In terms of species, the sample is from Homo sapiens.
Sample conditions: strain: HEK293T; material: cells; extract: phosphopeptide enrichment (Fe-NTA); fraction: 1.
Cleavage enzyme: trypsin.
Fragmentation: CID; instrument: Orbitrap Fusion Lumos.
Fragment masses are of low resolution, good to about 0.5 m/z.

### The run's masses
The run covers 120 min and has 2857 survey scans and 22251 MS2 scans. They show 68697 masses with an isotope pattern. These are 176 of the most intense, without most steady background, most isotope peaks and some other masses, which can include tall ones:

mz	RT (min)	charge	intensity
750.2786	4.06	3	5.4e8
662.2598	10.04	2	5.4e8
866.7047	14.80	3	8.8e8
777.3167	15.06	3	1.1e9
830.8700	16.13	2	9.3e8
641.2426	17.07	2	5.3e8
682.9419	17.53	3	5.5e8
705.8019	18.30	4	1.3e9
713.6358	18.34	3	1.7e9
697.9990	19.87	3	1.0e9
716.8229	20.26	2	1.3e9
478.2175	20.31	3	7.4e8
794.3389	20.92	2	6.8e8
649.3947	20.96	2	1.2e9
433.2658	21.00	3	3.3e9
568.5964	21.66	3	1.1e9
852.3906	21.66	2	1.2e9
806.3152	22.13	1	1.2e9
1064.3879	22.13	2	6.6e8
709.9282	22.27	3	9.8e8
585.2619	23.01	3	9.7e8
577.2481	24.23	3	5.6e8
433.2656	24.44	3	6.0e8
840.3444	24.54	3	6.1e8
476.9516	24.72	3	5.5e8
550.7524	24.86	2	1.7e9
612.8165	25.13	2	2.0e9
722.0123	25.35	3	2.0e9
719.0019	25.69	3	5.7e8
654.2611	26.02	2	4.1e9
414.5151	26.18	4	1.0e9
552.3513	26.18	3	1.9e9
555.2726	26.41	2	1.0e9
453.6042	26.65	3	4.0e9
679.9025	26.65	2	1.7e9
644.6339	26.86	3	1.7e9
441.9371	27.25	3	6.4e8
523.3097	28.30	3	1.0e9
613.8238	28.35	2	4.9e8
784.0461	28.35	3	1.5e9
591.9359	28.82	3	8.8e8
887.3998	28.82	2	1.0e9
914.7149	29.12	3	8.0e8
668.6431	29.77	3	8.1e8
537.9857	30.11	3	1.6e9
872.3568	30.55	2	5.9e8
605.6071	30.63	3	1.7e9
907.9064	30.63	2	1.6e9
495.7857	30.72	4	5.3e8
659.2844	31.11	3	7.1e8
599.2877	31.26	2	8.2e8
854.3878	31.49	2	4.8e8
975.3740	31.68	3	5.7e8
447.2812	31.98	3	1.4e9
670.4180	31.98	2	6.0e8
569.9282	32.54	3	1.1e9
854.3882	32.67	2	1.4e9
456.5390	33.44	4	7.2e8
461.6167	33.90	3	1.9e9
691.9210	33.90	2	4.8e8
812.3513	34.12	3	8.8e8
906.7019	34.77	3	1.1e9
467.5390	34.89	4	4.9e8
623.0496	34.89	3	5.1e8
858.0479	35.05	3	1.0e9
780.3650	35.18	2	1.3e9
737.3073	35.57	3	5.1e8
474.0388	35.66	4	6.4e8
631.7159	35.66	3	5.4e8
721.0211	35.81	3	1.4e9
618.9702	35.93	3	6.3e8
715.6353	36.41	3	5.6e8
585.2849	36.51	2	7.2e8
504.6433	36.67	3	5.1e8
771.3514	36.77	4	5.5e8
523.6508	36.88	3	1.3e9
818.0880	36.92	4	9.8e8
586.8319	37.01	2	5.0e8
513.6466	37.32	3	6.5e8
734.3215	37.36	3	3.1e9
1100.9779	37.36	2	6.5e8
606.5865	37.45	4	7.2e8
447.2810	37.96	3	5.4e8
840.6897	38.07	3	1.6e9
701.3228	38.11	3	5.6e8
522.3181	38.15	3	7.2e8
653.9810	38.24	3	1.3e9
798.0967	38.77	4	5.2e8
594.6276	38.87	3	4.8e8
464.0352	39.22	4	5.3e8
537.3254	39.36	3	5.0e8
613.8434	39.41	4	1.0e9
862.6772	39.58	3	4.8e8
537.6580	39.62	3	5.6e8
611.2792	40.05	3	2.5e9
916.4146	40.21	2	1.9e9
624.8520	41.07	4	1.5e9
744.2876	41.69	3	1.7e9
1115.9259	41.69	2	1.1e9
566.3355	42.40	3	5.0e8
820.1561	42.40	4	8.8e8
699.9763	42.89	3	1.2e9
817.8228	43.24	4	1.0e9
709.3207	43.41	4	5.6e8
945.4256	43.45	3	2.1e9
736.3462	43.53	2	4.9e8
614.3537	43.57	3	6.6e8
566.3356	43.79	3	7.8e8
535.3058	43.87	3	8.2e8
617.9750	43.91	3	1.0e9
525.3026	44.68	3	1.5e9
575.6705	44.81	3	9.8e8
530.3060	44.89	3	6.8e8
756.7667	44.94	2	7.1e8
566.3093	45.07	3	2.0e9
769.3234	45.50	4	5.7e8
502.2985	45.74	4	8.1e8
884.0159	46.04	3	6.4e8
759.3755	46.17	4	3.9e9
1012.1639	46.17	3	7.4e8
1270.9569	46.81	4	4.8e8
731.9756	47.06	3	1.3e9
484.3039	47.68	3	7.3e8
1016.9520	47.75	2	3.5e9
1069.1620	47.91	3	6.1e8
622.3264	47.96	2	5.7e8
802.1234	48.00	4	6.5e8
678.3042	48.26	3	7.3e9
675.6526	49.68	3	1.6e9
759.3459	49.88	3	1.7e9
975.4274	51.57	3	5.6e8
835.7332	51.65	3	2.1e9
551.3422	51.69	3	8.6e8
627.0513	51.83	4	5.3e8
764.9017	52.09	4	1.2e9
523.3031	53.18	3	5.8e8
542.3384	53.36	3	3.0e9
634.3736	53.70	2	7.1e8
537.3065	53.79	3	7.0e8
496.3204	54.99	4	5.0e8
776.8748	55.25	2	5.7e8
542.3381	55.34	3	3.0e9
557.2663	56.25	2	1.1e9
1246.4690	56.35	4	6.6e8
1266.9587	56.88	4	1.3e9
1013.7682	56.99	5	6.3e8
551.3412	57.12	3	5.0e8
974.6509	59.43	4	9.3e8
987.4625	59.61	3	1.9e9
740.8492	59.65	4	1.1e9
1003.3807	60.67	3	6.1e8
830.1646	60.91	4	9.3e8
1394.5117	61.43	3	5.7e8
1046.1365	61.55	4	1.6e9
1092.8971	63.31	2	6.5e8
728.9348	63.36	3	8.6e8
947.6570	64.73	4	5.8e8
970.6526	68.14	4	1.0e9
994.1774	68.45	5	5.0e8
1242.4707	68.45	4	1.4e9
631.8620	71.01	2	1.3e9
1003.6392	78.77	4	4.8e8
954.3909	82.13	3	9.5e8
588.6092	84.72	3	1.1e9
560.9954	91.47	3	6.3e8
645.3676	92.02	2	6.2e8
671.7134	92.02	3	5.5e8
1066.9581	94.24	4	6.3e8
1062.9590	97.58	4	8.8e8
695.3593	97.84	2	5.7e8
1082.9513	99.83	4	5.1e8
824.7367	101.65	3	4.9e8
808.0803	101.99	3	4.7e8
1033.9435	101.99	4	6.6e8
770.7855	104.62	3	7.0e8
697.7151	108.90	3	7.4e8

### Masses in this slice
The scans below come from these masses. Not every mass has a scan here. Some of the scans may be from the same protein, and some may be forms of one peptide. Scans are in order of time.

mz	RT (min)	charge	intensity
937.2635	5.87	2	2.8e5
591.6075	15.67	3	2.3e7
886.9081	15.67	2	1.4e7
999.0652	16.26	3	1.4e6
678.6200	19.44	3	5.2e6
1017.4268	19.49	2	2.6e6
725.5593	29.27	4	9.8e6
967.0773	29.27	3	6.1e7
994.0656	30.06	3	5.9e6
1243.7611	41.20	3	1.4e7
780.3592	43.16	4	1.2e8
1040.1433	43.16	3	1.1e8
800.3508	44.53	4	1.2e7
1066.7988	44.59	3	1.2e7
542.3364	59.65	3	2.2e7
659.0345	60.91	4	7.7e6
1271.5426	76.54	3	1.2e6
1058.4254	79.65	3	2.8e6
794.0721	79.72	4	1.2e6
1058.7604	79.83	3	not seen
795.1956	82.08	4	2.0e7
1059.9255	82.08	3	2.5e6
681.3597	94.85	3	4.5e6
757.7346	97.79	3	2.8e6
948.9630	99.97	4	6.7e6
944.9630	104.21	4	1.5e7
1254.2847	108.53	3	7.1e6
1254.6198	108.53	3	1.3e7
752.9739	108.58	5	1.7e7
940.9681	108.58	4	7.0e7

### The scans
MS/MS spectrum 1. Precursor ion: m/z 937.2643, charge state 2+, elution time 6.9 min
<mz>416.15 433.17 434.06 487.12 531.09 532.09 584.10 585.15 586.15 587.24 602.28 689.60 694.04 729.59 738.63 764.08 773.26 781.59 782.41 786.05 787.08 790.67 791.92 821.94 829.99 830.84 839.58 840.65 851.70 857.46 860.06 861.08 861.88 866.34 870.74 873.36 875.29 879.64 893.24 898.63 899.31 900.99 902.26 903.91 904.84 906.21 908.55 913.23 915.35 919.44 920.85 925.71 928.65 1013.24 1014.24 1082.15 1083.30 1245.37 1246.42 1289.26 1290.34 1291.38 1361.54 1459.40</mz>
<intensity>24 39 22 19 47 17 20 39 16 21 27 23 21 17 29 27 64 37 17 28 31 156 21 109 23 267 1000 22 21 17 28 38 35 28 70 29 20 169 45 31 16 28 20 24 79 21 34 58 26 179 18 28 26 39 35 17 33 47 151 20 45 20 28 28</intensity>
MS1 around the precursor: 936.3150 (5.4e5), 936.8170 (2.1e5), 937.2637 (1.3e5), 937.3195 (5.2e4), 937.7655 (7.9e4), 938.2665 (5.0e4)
Assigned peaks: y3 416.15, y4 531.09, y5 694.04, y6 861.08, b3 602.28, b6 1013.24, y4-H3PO4 433.17, y10-H3PO4 1289.26, b3-NH3 585.15, b5-H2O 866.34, b6-H3PO4 915.35, b8-H3PO4 1245.37, y4 M+1 532.09, b3-NH3 M+1 586.15
Putative peptide: (+229.16)-EQDS(+79.97)DES(+79.97)YDDS(+79.97)D (prob. 0.80)
Source protein: Fanconi anemia group D2 protein (FANCD2, Q9BXW9), if the peptide is right

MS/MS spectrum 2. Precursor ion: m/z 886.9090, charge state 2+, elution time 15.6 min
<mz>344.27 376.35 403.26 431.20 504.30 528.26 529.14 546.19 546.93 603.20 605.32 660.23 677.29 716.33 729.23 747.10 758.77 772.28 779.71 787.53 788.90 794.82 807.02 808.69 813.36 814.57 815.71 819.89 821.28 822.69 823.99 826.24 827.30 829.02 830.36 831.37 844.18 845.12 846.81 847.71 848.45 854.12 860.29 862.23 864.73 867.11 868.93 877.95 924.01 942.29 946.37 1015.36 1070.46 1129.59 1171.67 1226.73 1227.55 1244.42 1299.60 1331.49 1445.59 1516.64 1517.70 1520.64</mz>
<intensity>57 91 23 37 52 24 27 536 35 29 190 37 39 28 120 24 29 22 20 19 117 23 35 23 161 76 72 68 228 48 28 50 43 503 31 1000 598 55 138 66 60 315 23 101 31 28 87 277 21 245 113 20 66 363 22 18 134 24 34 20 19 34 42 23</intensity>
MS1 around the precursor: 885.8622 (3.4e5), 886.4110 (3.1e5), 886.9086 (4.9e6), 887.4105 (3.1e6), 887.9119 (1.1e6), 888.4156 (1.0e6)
Assigned peaks: y1 376.35, y2 504.30, y3 605.32, y5 831.37, y6 946.37, y9 1227.55, b1 344.27, b2 431.20, b3 546.19, b4 603.20, b5 660.23, b7 942.29, y4-H2O 716.33, y5-H2O 813.36, y7-H3PO4 1015.36, y9-H3PO4 1129.59, y10-H3PO4 1244.42, y11-H3PO4 1331.49, b3-H2O 528.26, b3-NH3 529.14, b6-H3PO4 729.23, b7-H3PO4 844.18, b9-H3PO4 1070.46, b10-H3PO4 1171.67, b11-H3PO4 1299.60, a2 403.26, precursor-H2O^2 877.95, b7-H3PO4 M+1 845.12
Putative peptide: (+229.16)-NSDGGS(+79.97)DPETQK(+229.16) (prob. 0.99)
Source protein: WW domain-binding protein 4 (WBP4, O75554)

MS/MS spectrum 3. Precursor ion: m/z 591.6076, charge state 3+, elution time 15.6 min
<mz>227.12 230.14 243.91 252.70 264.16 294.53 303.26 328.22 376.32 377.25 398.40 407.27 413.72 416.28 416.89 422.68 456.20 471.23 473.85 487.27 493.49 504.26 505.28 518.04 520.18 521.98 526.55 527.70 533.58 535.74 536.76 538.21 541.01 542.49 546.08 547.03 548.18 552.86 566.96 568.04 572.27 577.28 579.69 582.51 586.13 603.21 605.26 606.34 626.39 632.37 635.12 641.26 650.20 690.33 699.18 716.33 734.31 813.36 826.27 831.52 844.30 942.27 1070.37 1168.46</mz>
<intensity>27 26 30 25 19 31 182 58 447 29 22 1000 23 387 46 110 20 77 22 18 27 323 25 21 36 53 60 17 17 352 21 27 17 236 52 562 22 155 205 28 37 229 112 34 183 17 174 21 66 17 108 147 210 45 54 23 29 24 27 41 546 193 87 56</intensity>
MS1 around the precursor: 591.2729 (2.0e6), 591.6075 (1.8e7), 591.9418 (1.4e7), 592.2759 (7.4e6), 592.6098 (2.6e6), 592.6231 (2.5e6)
Same neutral mass as scan 2, in a different charge state and at about the same time. The peaks in common include that scan's b3, b4, b7, y1, y2, y3 and y5.
Assigned peaks: y1 376.32, y2 504.26, y2^2 252.70, y3 605.26, y3^2 303.26, y4 734.31, y5 831.52, y5^2 416.28, y6^2 473.85, b3 546.08, b4 603.21, b7 942.27, b8^2 520.18, b9 1168.46, b10^2 635.12, b11^2 699.18, y4-H2O 716.33, y5-H2O 813.36, b7-H3PO4 844.30, b7-H3PO4^2 422.68, b8-H3PO4^2 471.23, b9-H3PO4 1070.37, b9-H3PO4^2 535.74, b11-H3PO4^2 650.20, b11-H2O^2 690.33, y1 M+1 377.25, y2 M+1 505.28, y3 M+1 606.34
Putative peptide: (+229.16)-NSDGGS(+79.97)DPETQK(+229.16) (prob. 0.85); else (+229.16)-NS(+79.97)DGGSDPETQK(+229.16) (prob. 0.10)
Same sequence; the site is what is uncertain.
Source protein: WW domain-binding protein 4 (WBP4, O75554)

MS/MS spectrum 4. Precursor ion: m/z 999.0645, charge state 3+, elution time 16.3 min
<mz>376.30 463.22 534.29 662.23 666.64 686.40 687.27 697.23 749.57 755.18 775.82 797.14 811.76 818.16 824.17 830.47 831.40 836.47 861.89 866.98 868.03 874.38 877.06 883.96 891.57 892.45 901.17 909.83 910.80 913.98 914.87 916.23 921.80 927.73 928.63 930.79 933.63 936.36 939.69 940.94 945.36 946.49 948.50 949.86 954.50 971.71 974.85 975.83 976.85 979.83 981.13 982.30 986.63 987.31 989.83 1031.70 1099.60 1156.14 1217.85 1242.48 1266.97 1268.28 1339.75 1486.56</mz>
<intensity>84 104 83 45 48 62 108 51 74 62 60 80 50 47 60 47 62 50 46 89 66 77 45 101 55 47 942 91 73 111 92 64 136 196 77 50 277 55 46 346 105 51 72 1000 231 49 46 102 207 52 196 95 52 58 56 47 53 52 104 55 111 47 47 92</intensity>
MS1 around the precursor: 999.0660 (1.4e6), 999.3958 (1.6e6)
Assigned peaks: y1 376.30, y2 463.22, y3 534.29, y4 662.23, y5 749.57, y6 836.47, y11^2 755.18, b9 1242.48, b11 1486.56, y15-H2O^2 954.50, b20-H3PO4^2 1217.85, b20^2 or y20-H2O^2 1266.97
Putative peptide: (+229.16)-SQNS(+79.97)QESTADES(+79.97)EDDM(+15.99)SSQASK(+229.16) (prob. 0.20); else (+229.16)-SQNSQES(+79.97)TADES(+79.97)EDDM(+15.99)SSQASK(+229.16) (prob. 0.20); else (+229.16)-SQNSQEST(+79.97)ADES(+79.97)EDDM(+15.99)SSQASK(+229.16) (prob. 0.10); else (+229.16)-S(+79.97)QNSQESTADES(+79.97)EDDM(+15.99)SSQASK(+229.16) (prob. 0.05)
Same sequence; the site is what is uncertain.
Source protein: Fanconi anemia group D2 protein (FANCD2, Q9BXW9), if the peptide is right

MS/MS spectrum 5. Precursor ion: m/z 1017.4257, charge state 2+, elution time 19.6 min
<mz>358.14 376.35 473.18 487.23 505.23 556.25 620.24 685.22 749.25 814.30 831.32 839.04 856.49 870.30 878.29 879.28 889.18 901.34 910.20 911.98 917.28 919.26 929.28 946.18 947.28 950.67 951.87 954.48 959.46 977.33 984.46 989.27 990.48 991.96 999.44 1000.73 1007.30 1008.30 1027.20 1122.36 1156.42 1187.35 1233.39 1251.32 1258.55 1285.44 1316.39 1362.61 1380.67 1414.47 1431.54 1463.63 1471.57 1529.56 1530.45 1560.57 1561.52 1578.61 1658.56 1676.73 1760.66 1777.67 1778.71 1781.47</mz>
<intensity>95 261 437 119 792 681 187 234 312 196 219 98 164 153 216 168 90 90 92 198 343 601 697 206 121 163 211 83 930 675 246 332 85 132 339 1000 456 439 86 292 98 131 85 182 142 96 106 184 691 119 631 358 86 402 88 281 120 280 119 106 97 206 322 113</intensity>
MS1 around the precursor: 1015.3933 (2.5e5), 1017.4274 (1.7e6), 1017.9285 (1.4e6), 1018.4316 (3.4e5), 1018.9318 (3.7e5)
Assigned peaks: y1 376.35, y2 505.23, y3 620.24, y4 749.25, y5 878.29, y6 1007.30, y7 1122.36, y8 1251.32, y9 1380.67, y11 1676.73, y11^2 839.04, b1 358.14, b2 473.18, b6 1027.20, b7 1156.42, b8 1285.44, b9 1414.47, b10 1529.56, b11 1658.56, y2-H2O 487.23, y8-H2O 1233.39, y10-H3PO4 1463.63, y11-H3PO4 1578.61, b3-H3PO4 556.25, b4-H3PO4 685.22, b5-H3PO4 814.30, b6-H3PO4 929.28, b8-H3PO4 1187.35, b9-H3PO4 1316.39, b10-H3PO4 1431.54, b11-H3PO4 1560.57, b10 M+1 1530.45
Putative peptide: (+229.16)-QDT(+79.97)EEDEEEDEK(+229.16) (prob. 0.99)
Source protein: Nuclear migration protein nudC (NUDC, Q9Y266)

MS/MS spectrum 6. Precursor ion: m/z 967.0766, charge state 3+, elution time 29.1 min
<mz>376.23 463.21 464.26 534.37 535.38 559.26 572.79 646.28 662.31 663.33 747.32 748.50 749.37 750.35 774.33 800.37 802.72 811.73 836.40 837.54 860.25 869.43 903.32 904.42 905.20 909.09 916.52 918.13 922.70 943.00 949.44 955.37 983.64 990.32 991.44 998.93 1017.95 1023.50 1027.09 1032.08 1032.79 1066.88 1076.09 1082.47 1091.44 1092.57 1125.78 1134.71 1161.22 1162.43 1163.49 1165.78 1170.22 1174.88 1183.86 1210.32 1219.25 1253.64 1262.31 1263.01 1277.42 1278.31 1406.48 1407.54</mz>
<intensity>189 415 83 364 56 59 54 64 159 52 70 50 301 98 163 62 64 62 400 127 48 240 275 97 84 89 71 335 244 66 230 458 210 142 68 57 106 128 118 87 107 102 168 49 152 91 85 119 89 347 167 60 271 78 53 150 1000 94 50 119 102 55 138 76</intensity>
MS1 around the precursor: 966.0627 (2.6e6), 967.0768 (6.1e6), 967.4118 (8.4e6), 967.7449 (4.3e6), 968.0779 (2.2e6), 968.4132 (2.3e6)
Assigned peaks: y1 376.23, y2 463.21, y3 534.37, y4 662.31, y5 749.37, y6 836.40, y8 1082.47, y11^2 747.32, y12^2 811.73, y13^2 869.43, y15^2 955.37, y16^2 998.93, b3 559.26, b4 646.28, b5 774.33, b6 903.32, b8 1091.44, b9 1162.43, b10 1277.42, b11 1406.48, b16^2 1032.79, b17^2 1076.09, b19^2 1183.86, b20^2 1219.25, b21^2 1262.31, y7-H2O 949.44, b15-H3PO4^2 918.13, b16-H3PO4^2 983.64, b16-H2O^2 1023.50, b17-H3PO4^2 1027.09, b17-H2O^2 1066.88, b19-H3PO4^2 1134.71, b21-H2O^2 1253.64, y2 M+1 464.26, y3 M+1 535.38, y4 M+1 663.33, y5 M+1 750.35, y6 M+1 837.54, b6 M+1 904.42, b8 M+1 1092.57, b9 M+1 1163.49, b10 M+1 1278.31, b11 M+1 1407.54
Putative peptide: (+229.16)-SQNSQESTADES(+79.97)EDDMSSQASK(+229.16) (prob. 0.99)
Source protein: Fanconi anemia group D2 protein (FANCD2, Q9BXW9)

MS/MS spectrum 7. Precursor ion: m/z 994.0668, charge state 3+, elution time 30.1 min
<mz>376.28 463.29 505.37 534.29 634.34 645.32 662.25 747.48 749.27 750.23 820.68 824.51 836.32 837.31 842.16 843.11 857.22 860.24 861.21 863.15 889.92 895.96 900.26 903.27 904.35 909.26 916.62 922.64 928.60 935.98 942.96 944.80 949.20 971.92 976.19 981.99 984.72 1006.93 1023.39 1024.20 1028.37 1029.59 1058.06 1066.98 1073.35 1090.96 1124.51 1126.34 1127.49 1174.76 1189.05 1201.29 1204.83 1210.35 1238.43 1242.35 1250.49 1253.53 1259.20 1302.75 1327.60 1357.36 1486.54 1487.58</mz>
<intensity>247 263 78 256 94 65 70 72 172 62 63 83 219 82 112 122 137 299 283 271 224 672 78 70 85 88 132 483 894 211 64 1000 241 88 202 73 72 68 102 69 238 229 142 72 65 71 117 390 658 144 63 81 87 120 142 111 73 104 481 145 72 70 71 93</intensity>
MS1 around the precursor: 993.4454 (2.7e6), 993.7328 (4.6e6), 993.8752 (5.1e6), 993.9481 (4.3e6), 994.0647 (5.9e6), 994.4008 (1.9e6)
Assigned peaks: y1 376.28, y2 463.29, y3 534.29, y4 662.25, y5 749.27, y6 836.32, y11^2 747.48, b6 903.27, b9 1242.35, b10 1357.36, b11 1486.54, b14^2 949.20, b15^2 1006.93, b20^2 1259.20, b21^2 1302.75, y4-NH3 645.32, y14-H2O^2 895.96, b8-H3PO4 1073.35, b13-H3PO4^2 843.11, b14-H3PO4^2 900.26, b16-H3PO4^2 1023.39, b17-H3PO4^2 1066.98, b21-H3PO4^2 1253.53, y5 M+1 750.23, y6 M+1 837.31
Putative peptide: (+229.16)-SQNSQES(+79.97)TADES(+79.97)EDDMSSQASK(+229.16) at M+1 (prob. 0.40); else (+229.16)-SQNS(+79.97)QESTADES(+79.97)EDDMSSQASK(+229.16) at M+1 (prob. 0.20); else (+229.16)-S(+79.97)QNSQESTADES(+79.97)EDDMSSQASK(+229.16) at M+1 (prob. 0.15); else (+229.16)-SQNSQEST(+79.97)ADES(+79.97)EDDMSSQASK(+229.16) at M+1 (prob. 0.10)
Same sequence; the site is what is uncertain.
Source protein: Fanconi anemia group D2 protein (FANCD2, Q9BXW9)

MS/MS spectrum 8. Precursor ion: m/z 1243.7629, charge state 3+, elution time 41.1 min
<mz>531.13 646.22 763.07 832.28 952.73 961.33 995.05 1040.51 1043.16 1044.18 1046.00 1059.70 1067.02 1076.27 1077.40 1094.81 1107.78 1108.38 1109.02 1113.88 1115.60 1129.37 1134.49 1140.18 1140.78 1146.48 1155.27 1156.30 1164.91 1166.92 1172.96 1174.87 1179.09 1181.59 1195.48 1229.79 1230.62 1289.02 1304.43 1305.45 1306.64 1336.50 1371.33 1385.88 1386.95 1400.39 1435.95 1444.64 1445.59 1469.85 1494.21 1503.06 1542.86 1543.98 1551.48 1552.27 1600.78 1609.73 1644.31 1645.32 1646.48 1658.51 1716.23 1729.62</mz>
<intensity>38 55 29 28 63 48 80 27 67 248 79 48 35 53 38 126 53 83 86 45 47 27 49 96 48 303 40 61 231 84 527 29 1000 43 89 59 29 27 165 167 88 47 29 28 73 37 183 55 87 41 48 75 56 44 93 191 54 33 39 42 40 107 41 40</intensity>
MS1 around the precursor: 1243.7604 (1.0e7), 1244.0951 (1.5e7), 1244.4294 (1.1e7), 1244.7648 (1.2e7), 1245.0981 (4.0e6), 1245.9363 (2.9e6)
Assigned peaks: y4 531.13, y12 1644.31, y15^2 1094.81, b4 646.22, b6 832.28, b7 961.33, b8 1076.27, b16^2 1108.38, b18^2 1229.79, y6-H3PO4 763.07, y21-H3PO4^2 1400.39, b12-H3PO4 1444.64, b22-H3PO4^2 1469.85, b23-H3PO4^2 or y24-H3PO4^2 1551.48, b8 M+1 1077.40, y12 M+1 1645.32
Putative peptide: (+229.16)-ATEDGEEDEVS(+79.97)AGEK(+229.16)EQDS(+79.97)DES(+79.97)YDDS(+79.97)D (prob. 0.65); else (+229.16)-ATEDGEEDEVS(+79.97)AGEK(+229.16)EQDS(+79.97)DES(+79.97)Y(+79.97)DDSD (prob. 0.15); else (+229.16)-ATEDGEEDEVS(+79.97)AGEK(+229.16)EQDS(+79.97)DESY(+79.97)DDS(+79.97)D (prob. 0.10)
Same sequence; the site is what is uncertain.
Source protein: Fanconi anemia group D2 protein (FANCD2, Q9BXW9)

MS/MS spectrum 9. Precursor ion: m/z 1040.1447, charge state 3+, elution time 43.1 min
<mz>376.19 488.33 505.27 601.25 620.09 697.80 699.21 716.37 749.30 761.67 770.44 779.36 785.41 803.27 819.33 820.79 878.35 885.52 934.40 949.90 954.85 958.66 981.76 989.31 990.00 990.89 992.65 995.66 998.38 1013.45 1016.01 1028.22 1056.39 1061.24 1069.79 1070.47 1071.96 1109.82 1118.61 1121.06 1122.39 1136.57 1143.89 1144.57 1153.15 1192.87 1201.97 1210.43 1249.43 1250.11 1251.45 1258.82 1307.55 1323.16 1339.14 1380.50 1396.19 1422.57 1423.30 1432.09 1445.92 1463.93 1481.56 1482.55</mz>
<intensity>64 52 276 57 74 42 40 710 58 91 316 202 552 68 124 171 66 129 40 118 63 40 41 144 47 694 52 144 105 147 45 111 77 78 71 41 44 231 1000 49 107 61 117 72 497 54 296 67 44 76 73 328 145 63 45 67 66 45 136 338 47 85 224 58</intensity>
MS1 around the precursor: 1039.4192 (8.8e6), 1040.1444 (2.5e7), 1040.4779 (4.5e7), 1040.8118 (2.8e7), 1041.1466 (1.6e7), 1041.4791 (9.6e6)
Relative to scan 5, the neutral mass is about 1084.58 Da heavier. The peaks in common include that scan's y1, y2, y4, y5, y7, y8 and y9.
Assigned peaks: y1 376.19, y2 505.27, y4 749.30, y5 878.35, y7 1122.39, y8 1251.45, y9 1380.50, y10 1481.56, y15^2 1118.61, y16^2 1201.97, b4 601.25, b5 716.37, b9^2 697.80, b10^2 761.67, b11^2 819.33, b13^2 934.40, b15^2 1056.39, b16^2 1121.06, b18^2 1250.11, y6-H2O 989.31, y16-H3PO4^2 1153.15, y17-H3PO4^2 1210.43, y20-H3PO4^2 1339.14, b5-NH3 699.21, b6-H3PO4 785.41, b11-H3PO4^2 770.44, b12-H3PO4^2 820.79, b13-H3PO4^2 885.52, b14-H3PO4^2 949.90, b14-H2O^2 990.00, b16-H3PO4^2 1071.96, b17-H3PO4^2 1136.57, b19-H3PO4^2 1258.82, b20-H3PO4^2 1323.16, y15-H2O^2 or y15-NH3^2 1109.82, y10 M+1 1482.55
Putative peptide: (+229.16)-NGSLDS(+79.97)PGK(+229.16)QDTEEDEEEDEK(+229.16) (prob. 0.99)
Source protein: Nuclear migration protein nudC (NUDC, Q9Y266)

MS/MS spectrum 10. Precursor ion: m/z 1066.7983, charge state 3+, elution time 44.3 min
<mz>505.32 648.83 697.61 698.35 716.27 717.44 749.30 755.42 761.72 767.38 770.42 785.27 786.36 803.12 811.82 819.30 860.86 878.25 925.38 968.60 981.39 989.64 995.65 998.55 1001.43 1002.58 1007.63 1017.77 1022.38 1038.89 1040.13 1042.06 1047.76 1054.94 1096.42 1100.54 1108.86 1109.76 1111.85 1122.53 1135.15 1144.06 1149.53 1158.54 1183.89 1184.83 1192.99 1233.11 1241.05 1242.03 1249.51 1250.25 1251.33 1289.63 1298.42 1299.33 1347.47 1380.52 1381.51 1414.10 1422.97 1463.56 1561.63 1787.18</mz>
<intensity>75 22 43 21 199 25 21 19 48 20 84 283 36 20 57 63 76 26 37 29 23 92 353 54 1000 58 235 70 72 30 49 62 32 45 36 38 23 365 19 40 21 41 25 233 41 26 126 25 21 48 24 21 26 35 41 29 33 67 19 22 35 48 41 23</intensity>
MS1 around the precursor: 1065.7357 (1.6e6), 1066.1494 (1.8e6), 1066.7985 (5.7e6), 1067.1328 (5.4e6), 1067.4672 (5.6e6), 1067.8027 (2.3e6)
Compared with scan 9, this peptide measures about 79.96 Da heavier. The peaks in common include scan 9's b5, b11^2, y2, y4, y7 and y9. Moved by the same mass, divided by the ion's charge: scan 9's b15^2 to 1096.42, y10 to 1561.63, y15^2 to 1158.54, y16^2 to 1242.03.
Assigned peaks: y2 505.32, y4 749.30, y6 1007.63, y7 1122.53, y9 1380.52, y10 1561.63, y15^2 1158.54, y16^2 1242.03, b5 716.27, b11^2 819.30, b14^2 1038.89, b15^2 1096.42, y10-H3PO4 1463.56, y16-H3PO4^2 1192.99, b6-H3PO4 785.27, b9-H3PO4^2 648.83, b11-H3PO4^2 770.42, b12-H3PO4^2 860.86, b13-H3PO4^2 925.38, b15-H3PO4^2 1047.76, b16-H3PO4^2 1111.85, b18-H3PO4^2 1241.05, b19-H3PO4^2 1298.42, y6-H2O or b14-H3PO4^2 989.64, y14^2 or y15-H3PO4^2 1109.76, b5 M+1 717.44, b6-H3PO4 M+1 786.36, y9 M+1 1381.51
Putative peptide: (+229.16)-NGSLDS(+79.97)PGK(+229.16)QDT(+79.97)EEDEEEDEK(+229.16) (prob. 0.99)
Source protein: Nuclear migration protein nudC (NUDC, Q9Y266)

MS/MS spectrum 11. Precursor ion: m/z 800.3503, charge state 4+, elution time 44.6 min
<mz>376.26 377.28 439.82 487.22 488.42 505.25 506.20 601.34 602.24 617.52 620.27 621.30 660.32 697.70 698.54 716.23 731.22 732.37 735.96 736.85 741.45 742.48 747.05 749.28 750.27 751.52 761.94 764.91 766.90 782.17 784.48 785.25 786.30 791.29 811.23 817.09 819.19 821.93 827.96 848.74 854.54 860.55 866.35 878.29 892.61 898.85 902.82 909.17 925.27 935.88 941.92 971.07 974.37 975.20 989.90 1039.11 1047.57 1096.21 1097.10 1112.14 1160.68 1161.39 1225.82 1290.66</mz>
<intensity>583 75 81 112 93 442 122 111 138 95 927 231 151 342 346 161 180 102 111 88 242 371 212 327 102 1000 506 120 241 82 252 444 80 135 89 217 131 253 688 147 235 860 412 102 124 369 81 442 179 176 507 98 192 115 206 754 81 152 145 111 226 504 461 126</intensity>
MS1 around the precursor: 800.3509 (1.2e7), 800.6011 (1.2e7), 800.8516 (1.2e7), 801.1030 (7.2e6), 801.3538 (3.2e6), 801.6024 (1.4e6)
Same neutral mass as scan 10, at another charge and at about the same time. Recurring here: that scan's b5, b14^2, y2 and y4.
Assigned peaks: y1 376.26, y2 505.25, y3 620.27, y4 749.28, y5 878.29, y5^2 439.82, y12^2 902.82, b4 601.34, b5 716.23, b9^2 697.70, b10^2 761.94, b13^2 974.37, b14^2 1039.11, b16^2 1161.39, b17^2 1225.82, y2-H2O 487.22, y3-H2O 602.24, y4-H2O 731.22, b6-H3PO4 785.25, b14-H3PO4^2 989.90, b15-H3PO4^2 1047.57, b16-H3PO4^2 1112.14, y1 M+1 377.28, y2 M+1 506.20, y3 M+1 621.30, y4-H2O M+1 732.37, y4 M+1 750.27, b6-H3PO4 M+1 786.30
Putative peptide: (+229.16)-NGSLDS(+79.97)PGK(+229.16)QDT(+79.97)EEDEEEDEK(+229.16) (prob. 0.90); else (+229.16)-NGS(+79.97)LDSPGK(+229.16)QDT(+79.97)EEDEEEDEK(+229.16) (prob. 0.05)
Same sequence; the site is what is uncertain.
Source protein: Nuclear migration protein nudC (NUDC, Q9Y266)

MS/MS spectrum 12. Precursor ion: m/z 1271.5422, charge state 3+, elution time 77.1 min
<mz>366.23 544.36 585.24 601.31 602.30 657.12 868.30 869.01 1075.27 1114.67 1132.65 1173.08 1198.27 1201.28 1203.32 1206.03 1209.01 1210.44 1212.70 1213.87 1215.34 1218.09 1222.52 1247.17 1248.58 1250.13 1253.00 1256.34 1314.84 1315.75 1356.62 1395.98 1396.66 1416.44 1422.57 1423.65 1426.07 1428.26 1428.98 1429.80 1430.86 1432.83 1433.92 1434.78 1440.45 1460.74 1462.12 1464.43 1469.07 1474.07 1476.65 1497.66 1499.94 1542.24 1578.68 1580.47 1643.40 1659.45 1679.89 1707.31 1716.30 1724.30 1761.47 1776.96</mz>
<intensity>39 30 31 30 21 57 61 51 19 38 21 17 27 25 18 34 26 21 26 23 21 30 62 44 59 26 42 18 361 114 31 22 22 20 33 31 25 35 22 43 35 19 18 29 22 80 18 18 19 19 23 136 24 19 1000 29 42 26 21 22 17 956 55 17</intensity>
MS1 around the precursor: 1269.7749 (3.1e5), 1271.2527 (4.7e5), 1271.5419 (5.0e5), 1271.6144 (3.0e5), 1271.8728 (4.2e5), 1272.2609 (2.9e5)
Assigned peaks: -
Putative peptide: unidentified

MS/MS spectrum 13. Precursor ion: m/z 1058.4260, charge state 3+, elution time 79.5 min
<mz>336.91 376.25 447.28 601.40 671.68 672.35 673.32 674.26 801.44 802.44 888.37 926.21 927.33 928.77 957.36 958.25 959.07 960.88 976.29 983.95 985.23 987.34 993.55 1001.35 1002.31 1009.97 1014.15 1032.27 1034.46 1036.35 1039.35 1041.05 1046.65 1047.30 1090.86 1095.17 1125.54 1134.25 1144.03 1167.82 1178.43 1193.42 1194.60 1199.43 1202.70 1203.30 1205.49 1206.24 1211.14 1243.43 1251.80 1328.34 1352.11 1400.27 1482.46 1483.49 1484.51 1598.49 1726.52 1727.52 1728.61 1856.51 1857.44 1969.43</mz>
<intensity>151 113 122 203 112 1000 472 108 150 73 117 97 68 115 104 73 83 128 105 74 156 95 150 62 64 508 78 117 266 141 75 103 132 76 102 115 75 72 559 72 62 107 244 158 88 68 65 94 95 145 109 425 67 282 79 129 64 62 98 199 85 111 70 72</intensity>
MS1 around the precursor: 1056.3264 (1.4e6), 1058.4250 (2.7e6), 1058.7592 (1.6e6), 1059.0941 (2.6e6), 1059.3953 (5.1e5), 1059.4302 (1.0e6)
Assigned peaks: y1 376.25, y2 447.28, y4 672.35, y4^2 336.91, y5 801.44, y6 888.37, y9 1205.49, b6 926.21, b10 1482.46, b12 1726.52, b13^2 928.77, b14^2 985.23, b19^2 1251.80, b7-H3PO4 957.36, b15-H3PO4^2 993.55, b17-H2O^2 1134.25, b19-H3PO4^2 1202.70, y4 M+1 673.32, y5 M+1 802.44, b6 M+1 927.33, b7-H3PO4 M+1 958.25
Putative peptide: (+229.16)-DEGS(+79.97)EVES(+79.97)EMDEELDDSSEPQAK(+229.16) (prob. 0.98)
Source protein: Transcription factor RFX3 (RFX3, P48380)

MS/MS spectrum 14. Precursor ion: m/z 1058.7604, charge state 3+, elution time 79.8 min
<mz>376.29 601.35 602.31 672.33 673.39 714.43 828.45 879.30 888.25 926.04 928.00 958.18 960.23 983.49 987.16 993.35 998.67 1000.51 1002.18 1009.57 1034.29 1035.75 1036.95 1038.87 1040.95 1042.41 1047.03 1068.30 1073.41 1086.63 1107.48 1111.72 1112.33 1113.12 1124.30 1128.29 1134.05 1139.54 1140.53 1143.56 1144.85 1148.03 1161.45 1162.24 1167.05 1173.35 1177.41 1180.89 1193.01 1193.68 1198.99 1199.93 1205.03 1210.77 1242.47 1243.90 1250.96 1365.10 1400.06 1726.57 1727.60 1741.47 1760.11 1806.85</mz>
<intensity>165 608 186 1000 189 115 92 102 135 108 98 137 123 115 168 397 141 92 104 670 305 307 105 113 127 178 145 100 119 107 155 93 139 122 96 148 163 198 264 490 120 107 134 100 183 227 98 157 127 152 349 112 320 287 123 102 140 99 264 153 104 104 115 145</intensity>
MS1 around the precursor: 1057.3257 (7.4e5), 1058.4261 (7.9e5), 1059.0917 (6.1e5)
Assigned peaks: y1 376.29, y4 672.33, y6 888.25, b12 1726.57, b15^2 1042.41, b17^2 1143.56, b6-H3PO4 828.45, b13-H3PO4^2 879.30, b15-H3PO4^2 993.35, b19-H2O^2 1242.47, b20-H3PO4^2 1250.96, b8-H3PO4 or y17^2 1124.30, y4 M+1 673.39, b12 M+1 1727.60
Putative peptide: (+229.16)-DEGS(+79.97)EVES(+79.97)EMDEELDDSSEPQAK(+229.16) at M+1 (prob. 0.60)
Source protein: Transcription factor RFX3 (RFX3, P48380), if the peptide is right

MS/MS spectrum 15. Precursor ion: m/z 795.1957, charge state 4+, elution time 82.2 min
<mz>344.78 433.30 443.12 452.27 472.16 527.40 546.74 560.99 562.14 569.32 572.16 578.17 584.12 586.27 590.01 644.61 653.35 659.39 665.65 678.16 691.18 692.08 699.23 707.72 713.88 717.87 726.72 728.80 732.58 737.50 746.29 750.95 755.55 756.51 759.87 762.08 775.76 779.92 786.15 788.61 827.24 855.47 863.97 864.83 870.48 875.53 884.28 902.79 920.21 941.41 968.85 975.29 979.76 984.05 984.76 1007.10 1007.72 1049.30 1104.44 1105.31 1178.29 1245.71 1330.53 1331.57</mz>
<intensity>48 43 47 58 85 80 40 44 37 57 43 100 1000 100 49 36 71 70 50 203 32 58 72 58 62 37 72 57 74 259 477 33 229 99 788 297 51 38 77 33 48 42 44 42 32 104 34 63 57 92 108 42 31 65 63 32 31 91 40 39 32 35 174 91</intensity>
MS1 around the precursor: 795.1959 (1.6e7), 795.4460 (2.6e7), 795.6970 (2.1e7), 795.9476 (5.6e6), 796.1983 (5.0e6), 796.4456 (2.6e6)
Assigned peaks: y4 472.16, y5 586.27, y6 699.23, y9 941.41, y10 1104.44, y12 1330.53, y12^2 665.65, y20^2 1245.71, b6^2 678.16, b13^3 746.29, y14-H3PO4^2 750.95, b10-H3PO4^2 875.53, b10-H3PO4^3 584.12, y12 M+1 1331.57
Putative peptide: (+229.16)-TK(+229.16)PIVK(+229.16)PQTS(+79.97)PEYGQGINPISR (prob. 0.90); else (+229.16)-TK(+229.16)PIVK(+229.16)PQT(+79.97)SPEYGQGINPISR (prob. 0.05)
Same sequence; the site is what is uncertain.
Source protein: Double-stranded RNA-binding protein Staufen homolog 1 (STAU1, O95793)

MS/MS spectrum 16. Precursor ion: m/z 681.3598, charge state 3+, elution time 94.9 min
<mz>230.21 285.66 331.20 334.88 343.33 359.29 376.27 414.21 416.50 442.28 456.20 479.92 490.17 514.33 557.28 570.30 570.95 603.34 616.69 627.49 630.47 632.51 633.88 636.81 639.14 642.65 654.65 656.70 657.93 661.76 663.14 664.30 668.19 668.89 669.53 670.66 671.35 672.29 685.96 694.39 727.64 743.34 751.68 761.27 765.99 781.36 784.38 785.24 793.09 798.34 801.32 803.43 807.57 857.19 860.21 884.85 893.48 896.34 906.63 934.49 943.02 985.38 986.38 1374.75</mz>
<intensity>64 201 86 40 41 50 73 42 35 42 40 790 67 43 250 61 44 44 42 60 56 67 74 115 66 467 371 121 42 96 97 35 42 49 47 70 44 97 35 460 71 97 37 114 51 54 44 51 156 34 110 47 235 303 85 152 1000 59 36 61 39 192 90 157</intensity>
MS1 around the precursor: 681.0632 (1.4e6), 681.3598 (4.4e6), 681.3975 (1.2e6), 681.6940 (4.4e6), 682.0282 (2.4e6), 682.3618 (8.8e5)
Assigned peaks: y3 331.20, y5 668.19, y7 896.34, b2 442.28, b3 557.28, b5 761.27, b6 860.21, b10^2 630.47, b11 1374.75, b12^2 765.99, b15^2 934.49, y5-H3PO4 570.30, y5-H3PO4^2 285.66, y7-H3PO4 798.34, y13-H3PO4^2 694.39, b13-H3PO4^2 807.57, b14-H3PO4^2 857.19, y13^2 or b5-H2O 743.34, y14^2 or y15-H3PO4^2 801.32
Putative peptide: (+229.16)-LVDFGVSAQLDRT(+79.97)VGR (prob. 0.99)
Source protein: Misshapen-like kinase 1 (MINK1, Q8N4C8) (or a close relative)

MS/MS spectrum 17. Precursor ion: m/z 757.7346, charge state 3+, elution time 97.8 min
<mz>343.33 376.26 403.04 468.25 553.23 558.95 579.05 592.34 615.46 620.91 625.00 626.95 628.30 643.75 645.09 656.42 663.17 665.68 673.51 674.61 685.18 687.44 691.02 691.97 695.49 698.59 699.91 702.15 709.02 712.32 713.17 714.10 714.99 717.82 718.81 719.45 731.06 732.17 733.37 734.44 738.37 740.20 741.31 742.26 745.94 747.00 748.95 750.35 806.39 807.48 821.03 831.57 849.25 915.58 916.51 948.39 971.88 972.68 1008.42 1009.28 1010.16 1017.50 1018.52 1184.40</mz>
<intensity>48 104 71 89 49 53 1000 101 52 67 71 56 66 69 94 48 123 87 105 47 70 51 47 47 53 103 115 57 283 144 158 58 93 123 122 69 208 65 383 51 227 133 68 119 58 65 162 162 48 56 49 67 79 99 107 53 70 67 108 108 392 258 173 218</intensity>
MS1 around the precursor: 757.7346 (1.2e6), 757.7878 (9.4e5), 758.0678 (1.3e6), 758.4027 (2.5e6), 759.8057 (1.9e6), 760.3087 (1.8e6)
Assigned peaks: y1 376.26, y3 592.34, y5 750.35, y8 1017.50, y9 1184.40, b1 343.33, b15^2 948.39, y5-NH3 733.37, b8-H3PO4^2 579.05, b11-H3PO4^2 or b10^2 712.32, y8 M+1 1018.52
Putative peptide: (+229.16)-LSAFRPWS(+79.97)PAVSASEK(+229.16) (prob. 0.98)
Source protein: Ski oncogene (SKI, P12755)

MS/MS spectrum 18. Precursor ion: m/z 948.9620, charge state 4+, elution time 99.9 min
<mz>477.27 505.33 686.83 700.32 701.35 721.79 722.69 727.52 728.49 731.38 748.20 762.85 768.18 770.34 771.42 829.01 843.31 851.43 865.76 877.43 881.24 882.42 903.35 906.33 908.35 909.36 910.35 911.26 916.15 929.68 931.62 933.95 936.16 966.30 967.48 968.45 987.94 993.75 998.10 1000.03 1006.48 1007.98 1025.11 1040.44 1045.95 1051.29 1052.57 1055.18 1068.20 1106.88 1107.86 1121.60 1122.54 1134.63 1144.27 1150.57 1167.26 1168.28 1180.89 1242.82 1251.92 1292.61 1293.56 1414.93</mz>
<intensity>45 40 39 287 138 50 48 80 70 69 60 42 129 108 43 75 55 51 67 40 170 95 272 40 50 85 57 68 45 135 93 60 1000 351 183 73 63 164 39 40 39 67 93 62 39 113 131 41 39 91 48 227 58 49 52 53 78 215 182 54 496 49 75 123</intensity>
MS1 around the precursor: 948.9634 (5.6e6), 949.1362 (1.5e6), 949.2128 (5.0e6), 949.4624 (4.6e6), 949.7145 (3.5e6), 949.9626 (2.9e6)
Assigned peaks: y6 700.32, y7 881.24, y9 1051.29, b3 505.33, b6 770.34, b8 966.30, b10 1134.63, b12 1292.61, y17-H3PO4^2 908.35, y29-H3PO4^2 1414.93, b19-H2O^2 931.62, y6 M+1 701.35, b6 M+1 771.42, y7 M+1 882.42, b8 M+1 967.48
Putative peptide: (+229.16)-GAM(+15.99)PPAPVPAGTPAPPGPATMM(+15.99)PDGTLGLT(+79.97)PPTTER (prob. 0.45); else (+229.16)-GAM(+15.99)PPAPVPAGTPAPPGPATM(+15.99)MPDGTLGLT(+79.97)PPTTER (prob. 0.45)
Same sequence; the site is what is uncertain.
Source protein: Non-POU domain-containing octamer-binding protein (NONO, Q15233)

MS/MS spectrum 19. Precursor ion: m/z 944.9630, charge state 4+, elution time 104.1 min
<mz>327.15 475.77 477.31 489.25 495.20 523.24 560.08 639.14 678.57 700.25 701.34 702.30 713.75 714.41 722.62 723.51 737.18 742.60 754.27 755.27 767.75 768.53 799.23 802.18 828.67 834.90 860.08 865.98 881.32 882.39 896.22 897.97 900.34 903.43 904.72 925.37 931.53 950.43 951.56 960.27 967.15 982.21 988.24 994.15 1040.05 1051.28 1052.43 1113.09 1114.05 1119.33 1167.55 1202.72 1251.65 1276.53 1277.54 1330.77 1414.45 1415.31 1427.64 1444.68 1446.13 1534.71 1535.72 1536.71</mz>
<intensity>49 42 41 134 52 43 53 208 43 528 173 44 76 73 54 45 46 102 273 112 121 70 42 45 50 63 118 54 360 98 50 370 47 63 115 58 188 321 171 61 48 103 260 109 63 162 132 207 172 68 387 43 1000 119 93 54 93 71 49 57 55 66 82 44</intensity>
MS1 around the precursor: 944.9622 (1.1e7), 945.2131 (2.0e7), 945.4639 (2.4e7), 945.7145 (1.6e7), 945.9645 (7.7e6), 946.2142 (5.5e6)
Assigned peaks: y6 700.25, y7 881.32, y9 1051.28, y14 1534.71, y14^2 767.75, b3 489.25, b6 754.27, b8 950.43, b12 1276.53, b14 1444.68, y8-H3PO4 896.22, y9-H3PO4^2 477.31, b22-H2O^2 1113.09, y28^2 or y29-H3PO4^2 1414.45, y6 M+1 701.34, b6 M+1 755.27, y7 M+1 882.39, b8 M+1 951.56, y9 M+1 1052.43, b12 M+1 1277.54
Putative peptide: (+229.16)-GAMPPAPVPAGTPAPPGPATMM(+15.99)PDGTLGLT(+79.97)PPTTER (prob. 0.45); else (+229.16)-GAMPPAPVPAGTPAPPGPATM(+15.99)MPDGTLGLT(+79.97)PPTTER (prob. 0.45)
Same sequence; the site is what is uncertain.
Source protein: Non-POU domain-containing octamer-binding protein (NONO, Q15233)

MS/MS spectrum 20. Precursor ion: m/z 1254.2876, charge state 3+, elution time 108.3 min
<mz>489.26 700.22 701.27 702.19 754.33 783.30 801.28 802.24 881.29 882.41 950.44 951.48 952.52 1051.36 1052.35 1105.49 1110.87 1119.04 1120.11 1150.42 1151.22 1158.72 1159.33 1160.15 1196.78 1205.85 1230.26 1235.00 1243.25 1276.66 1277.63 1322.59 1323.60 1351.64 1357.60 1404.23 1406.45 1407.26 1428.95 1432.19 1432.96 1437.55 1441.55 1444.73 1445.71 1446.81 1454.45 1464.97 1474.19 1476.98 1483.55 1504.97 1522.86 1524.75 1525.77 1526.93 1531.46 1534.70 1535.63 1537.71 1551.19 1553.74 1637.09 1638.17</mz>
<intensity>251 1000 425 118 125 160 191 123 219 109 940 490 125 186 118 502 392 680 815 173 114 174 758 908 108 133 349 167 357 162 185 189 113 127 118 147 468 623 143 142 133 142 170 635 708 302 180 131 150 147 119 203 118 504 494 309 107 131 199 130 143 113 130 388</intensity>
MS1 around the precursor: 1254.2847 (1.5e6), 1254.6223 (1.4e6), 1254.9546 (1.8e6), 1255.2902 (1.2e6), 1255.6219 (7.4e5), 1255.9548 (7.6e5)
Assigned peaks: y6 700.22, y7 881.29, y9 1051.36, y12 1322.59, y13 1437.55, y14 1534.70, y21^2 1110.87, y22^2 1159.33, y24^2 1243.25, y27^2 1357.60, y28^2 1406.45, y33^2 1637.09, b3 489.26, b6 754.33, b8 950.44, b12 1276.66, b14 1444.73, y7-H3PO4 783.30, y6 M+1 701.27, y7 M+1 882.41, b8 M+1 951.48, y9 M+1 1052.35, y12 M+1 1323.60, b14 M+1 1445.71
Putative peptide: (+229.16)-GAMPPAPVPAGTPAPPGPATMMPDGTLGLT(+79.97)PPTTER (prob. 0.80); else (+229.16)-GAMPPAPVPAGTPAPPGPATMMPDGT(+79.97)LGLTPPTTER (prob. 0.05)
Same sequence; the site is what is uncertain.
Source protein: Non-POU domain-containing octamer-binding protein (NONO, Q15233)

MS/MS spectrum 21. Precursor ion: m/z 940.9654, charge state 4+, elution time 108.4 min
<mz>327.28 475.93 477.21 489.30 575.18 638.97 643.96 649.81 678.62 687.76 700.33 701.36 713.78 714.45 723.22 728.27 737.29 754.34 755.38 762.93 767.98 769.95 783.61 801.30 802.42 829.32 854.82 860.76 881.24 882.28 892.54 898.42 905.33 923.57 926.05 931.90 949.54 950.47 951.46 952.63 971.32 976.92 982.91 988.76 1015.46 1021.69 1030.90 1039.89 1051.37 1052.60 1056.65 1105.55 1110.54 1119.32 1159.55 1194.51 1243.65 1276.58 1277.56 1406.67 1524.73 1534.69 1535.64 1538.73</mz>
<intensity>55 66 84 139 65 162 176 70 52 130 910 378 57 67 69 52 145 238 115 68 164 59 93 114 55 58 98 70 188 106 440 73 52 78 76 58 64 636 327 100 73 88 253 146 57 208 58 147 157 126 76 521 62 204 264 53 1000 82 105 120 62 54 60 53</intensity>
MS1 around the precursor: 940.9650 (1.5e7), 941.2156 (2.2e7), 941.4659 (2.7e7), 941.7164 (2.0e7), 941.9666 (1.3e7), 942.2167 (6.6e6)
Assigned peaks: y6 700.33, y7 881.24, y9 1051.37, y14 1534.69, y14^2 767.98, y17^2 949.54, b3 489.30, b6 754.34, b8 950.47, b12 1276.58, b12^2 638.97, b20^2 982.91, y9-H3PO4^2 477.21, b19-H2O^2 923.57, b22-H2O^2 1105.55, y6 M+1 701.36, b6 M+1 755.38, y7 M+1 882.28, b8 M+1 951.46, y14 M+1 1535.64
Putative peptide: (+229.16)-GAMPPAPVPAGTPAPPGPATMMPDGTLGLT(+79.97)PPTTER (prob. 0.85)
Source protein: Non-POU domain-containing octamer-binding protein (NONO, Q15233)

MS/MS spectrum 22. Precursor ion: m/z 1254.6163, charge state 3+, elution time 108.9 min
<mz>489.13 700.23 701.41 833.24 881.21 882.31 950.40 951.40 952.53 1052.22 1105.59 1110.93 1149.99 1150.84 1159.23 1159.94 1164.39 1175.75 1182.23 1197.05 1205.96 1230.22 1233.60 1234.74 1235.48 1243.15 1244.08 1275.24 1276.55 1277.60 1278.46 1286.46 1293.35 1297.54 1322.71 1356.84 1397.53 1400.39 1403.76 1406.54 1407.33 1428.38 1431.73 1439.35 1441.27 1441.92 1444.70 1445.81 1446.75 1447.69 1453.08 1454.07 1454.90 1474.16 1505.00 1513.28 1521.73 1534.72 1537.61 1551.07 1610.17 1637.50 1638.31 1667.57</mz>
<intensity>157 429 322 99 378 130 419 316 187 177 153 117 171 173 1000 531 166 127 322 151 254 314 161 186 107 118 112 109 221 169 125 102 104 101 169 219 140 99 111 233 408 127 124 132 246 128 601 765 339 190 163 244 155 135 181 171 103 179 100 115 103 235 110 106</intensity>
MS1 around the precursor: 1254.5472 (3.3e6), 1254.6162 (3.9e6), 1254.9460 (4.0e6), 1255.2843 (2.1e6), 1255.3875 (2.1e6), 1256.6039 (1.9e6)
Assigned peaks: y6 700.23, y7 881.21, y10 1164.39, y14 1534.72, y21^2 1110.93, y22^2 1159.23, y24^2 1243.15, y25^2 1293.35, b3 489.13, b8 950.40, b12 1276.55, b14 1444.70, y22-H2O^2 1149.99, b29-H2O^2 1431.73, y15^2 or b7-H2O 833.24, y28^2 or y29-H3PO4^2 1406.54, y7 M+1 882.31, b8 M+1 951.40, b12 M+1 1277.60
Putative peptide: (+229.16)-GAMPPAPVPAGTPAPPGPATMMPDGTLGLT(+79.97)PPTTER at M+1 (prob. 0.85)
Source protein: Non-POU domain-containing octamer-binding protein (NONO, Q15233)

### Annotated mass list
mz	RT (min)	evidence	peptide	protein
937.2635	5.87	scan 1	(+229.16)-EQDS(+79.97)DES(+79.97)YDDS(+79.97)D (uncertain)	FANCD2, if the peptide is right
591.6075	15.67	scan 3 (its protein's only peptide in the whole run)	(+229.16)-NSDGGS(+79.97)DPETQK(+229.16) (site uncertain)	WBP4 (rests on one peptide)
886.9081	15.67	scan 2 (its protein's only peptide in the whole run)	(+229.16)-NSDGGS(+79.97)DPETQK(+229.16)	WBP4 (rests on one peptide)
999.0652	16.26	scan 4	(+229.16)-SQNS(+79.97)QESTADES(+79.97)EDDM(+15.99)SSQASK(+229.16) (only a guess)	FANCD2, if the peptide is right
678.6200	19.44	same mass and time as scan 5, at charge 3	(+229.16)-QDT(+79.97)EEDEEEDEK(+229.16)	NUDC
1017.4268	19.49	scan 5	(+229.16)-QDT(+79.97)EEDEEEDEK(+229.16)	NUDC
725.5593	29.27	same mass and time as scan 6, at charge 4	(+229.16)-SQNSQESTADES(+79.97)EDDMSSQASK(+229.16)	FANCD2
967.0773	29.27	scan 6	(+229.16)-SQNSQESTADES(+79.97)EDDMSSQASK(+229.16)	FANCD2
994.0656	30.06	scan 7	(+229.16)-SQNSQES(+79.97)TADES(+79.97)EDDMSSQASK(+229.16) at M+1 (site uncertain)	FANCD2
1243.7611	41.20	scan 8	(+229.16)-ATEDGEEDEVS(+79.97)AGEK(+229.16)EQDS(+79.97)DES(+79.97)YDDS(+79.97)D (site uncertain)	FANCD2
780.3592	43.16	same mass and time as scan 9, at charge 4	(+229.16)-NGSLDS(+79.97)PGK(+229.16)QDTEEDEEEDEK(+229.16)	NUDC
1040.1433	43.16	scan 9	(+229.16)-NGSLDS(+79.97)PGK(+229.16)QDTEEDEEEDEK(+229.16)	NUDC
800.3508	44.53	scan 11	(+229.16)-NGSLDS(+79.97)PGK(+229.16)QDT(+79.97)EEDEEEDEK(+229.16) (site uncertain)	NUDC
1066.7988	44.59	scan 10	(+229.16)-NGSLDS(+79.97)PGK(+229.16)QDT(+79.97)EEDEEEDEK(+229.16)	NUDC
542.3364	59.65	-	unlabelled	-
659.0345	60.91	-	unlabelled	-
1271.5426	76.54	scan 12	unlabelled	-
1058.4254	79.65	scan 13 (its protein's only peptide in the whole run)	(+229.16)-DEGS(+79.97)EVES(+79.97)EMDEELDDSSEPQAK(+229.16)	RFX3 (rests on one peptide)
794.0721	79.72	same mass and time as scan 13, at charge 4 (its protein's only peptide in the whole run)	(+229.16)-DEGS(+79.97)EVES(+79.97)EMDEELDDSSEPQAK(+229.16)	RFX3 (rests on one peptide)
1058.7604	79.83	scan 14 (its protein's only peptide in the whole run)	(+229.16)-DEGS(+79.97)EVES(+79.97)EMDEELDDSSEPQAK(+229.16) at M+1 (uncertain)	RFX3, if the peptide is right (rests on one peptide)
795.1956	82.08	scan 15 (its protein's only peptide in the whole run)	(+229.16)-TK(+229.16)PIVK(+229.16)PQTS(+79.97)PEYGQGINPISR (site uncertain)	STAU1 (rests on one peptide)
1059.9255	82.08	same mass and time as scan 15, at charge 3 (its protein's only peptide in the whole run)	(+229.16)-TK(+229.16)PIVK(+229.16)PQTS(+79.97)PEYGQGINPISR (site uncertain)	STAU1 (rests on one peptide)
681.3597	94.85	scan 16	(+229.16)-LVDFGVSAQLDRT(+79.97)VGR	MINK1 (or a close relative)
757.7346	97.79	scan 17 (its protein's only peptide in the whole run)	(+229.16)-LSAFRPWS(+79.97)PAVSASEK(+229.16)	SKI (rests on one peptide)
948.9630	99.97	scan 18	(+229.16)-GAM(+15.99)PPAPVPAGTPAPPGPATMM(+15.99)PDGTLGLT(+79.97)PPTTER (site uncertain)	NONO
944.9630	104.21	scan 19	(+229.16)-GAMPPAPVPAGTPAPPGPATMM(+15.99)PDGTLGLT(+79.97)PPTTER (site uncertain)	NONO
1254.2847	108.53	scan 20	(+229.16)-GAMPPAPVPAGTPAPPGPATMMPDGTLGLT(+79.97)PPTTER (site uncertain)	NONO
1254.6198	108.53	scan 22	(+229.16)-GAMPPAPVPAGTPAPPGPATMMPDGTLGLT(+79.97)PPTTER at M+1	NONO
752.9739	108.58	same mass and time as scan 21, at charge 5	(+229.16)-GAMPPAPVPAGTPAPPGPATMMPDGTLGLT(+79.97)PPTTER	NONO
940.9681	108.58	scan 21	(+229.16)-GAMPPAPVPAGTPAPPGPATMMPDGTLGLT(+79.97)PPTTER	NONO

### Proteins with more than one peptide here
- Scans 5, 9, 10 and 11: 2 peptides of Nuclear migration protein nudC (NUDC, Q9Y266). These scans cover residues 134-154 of its 331 residues.
- Scans 6, 7 and 8: 2 peptides of Fanconi anemia group D2 protein (FANCD2, Q9BXW9). These scans cover residues 1401-1422 and 1425-1451 of its 1451 residues. Scans 1 and 4 may belong here too.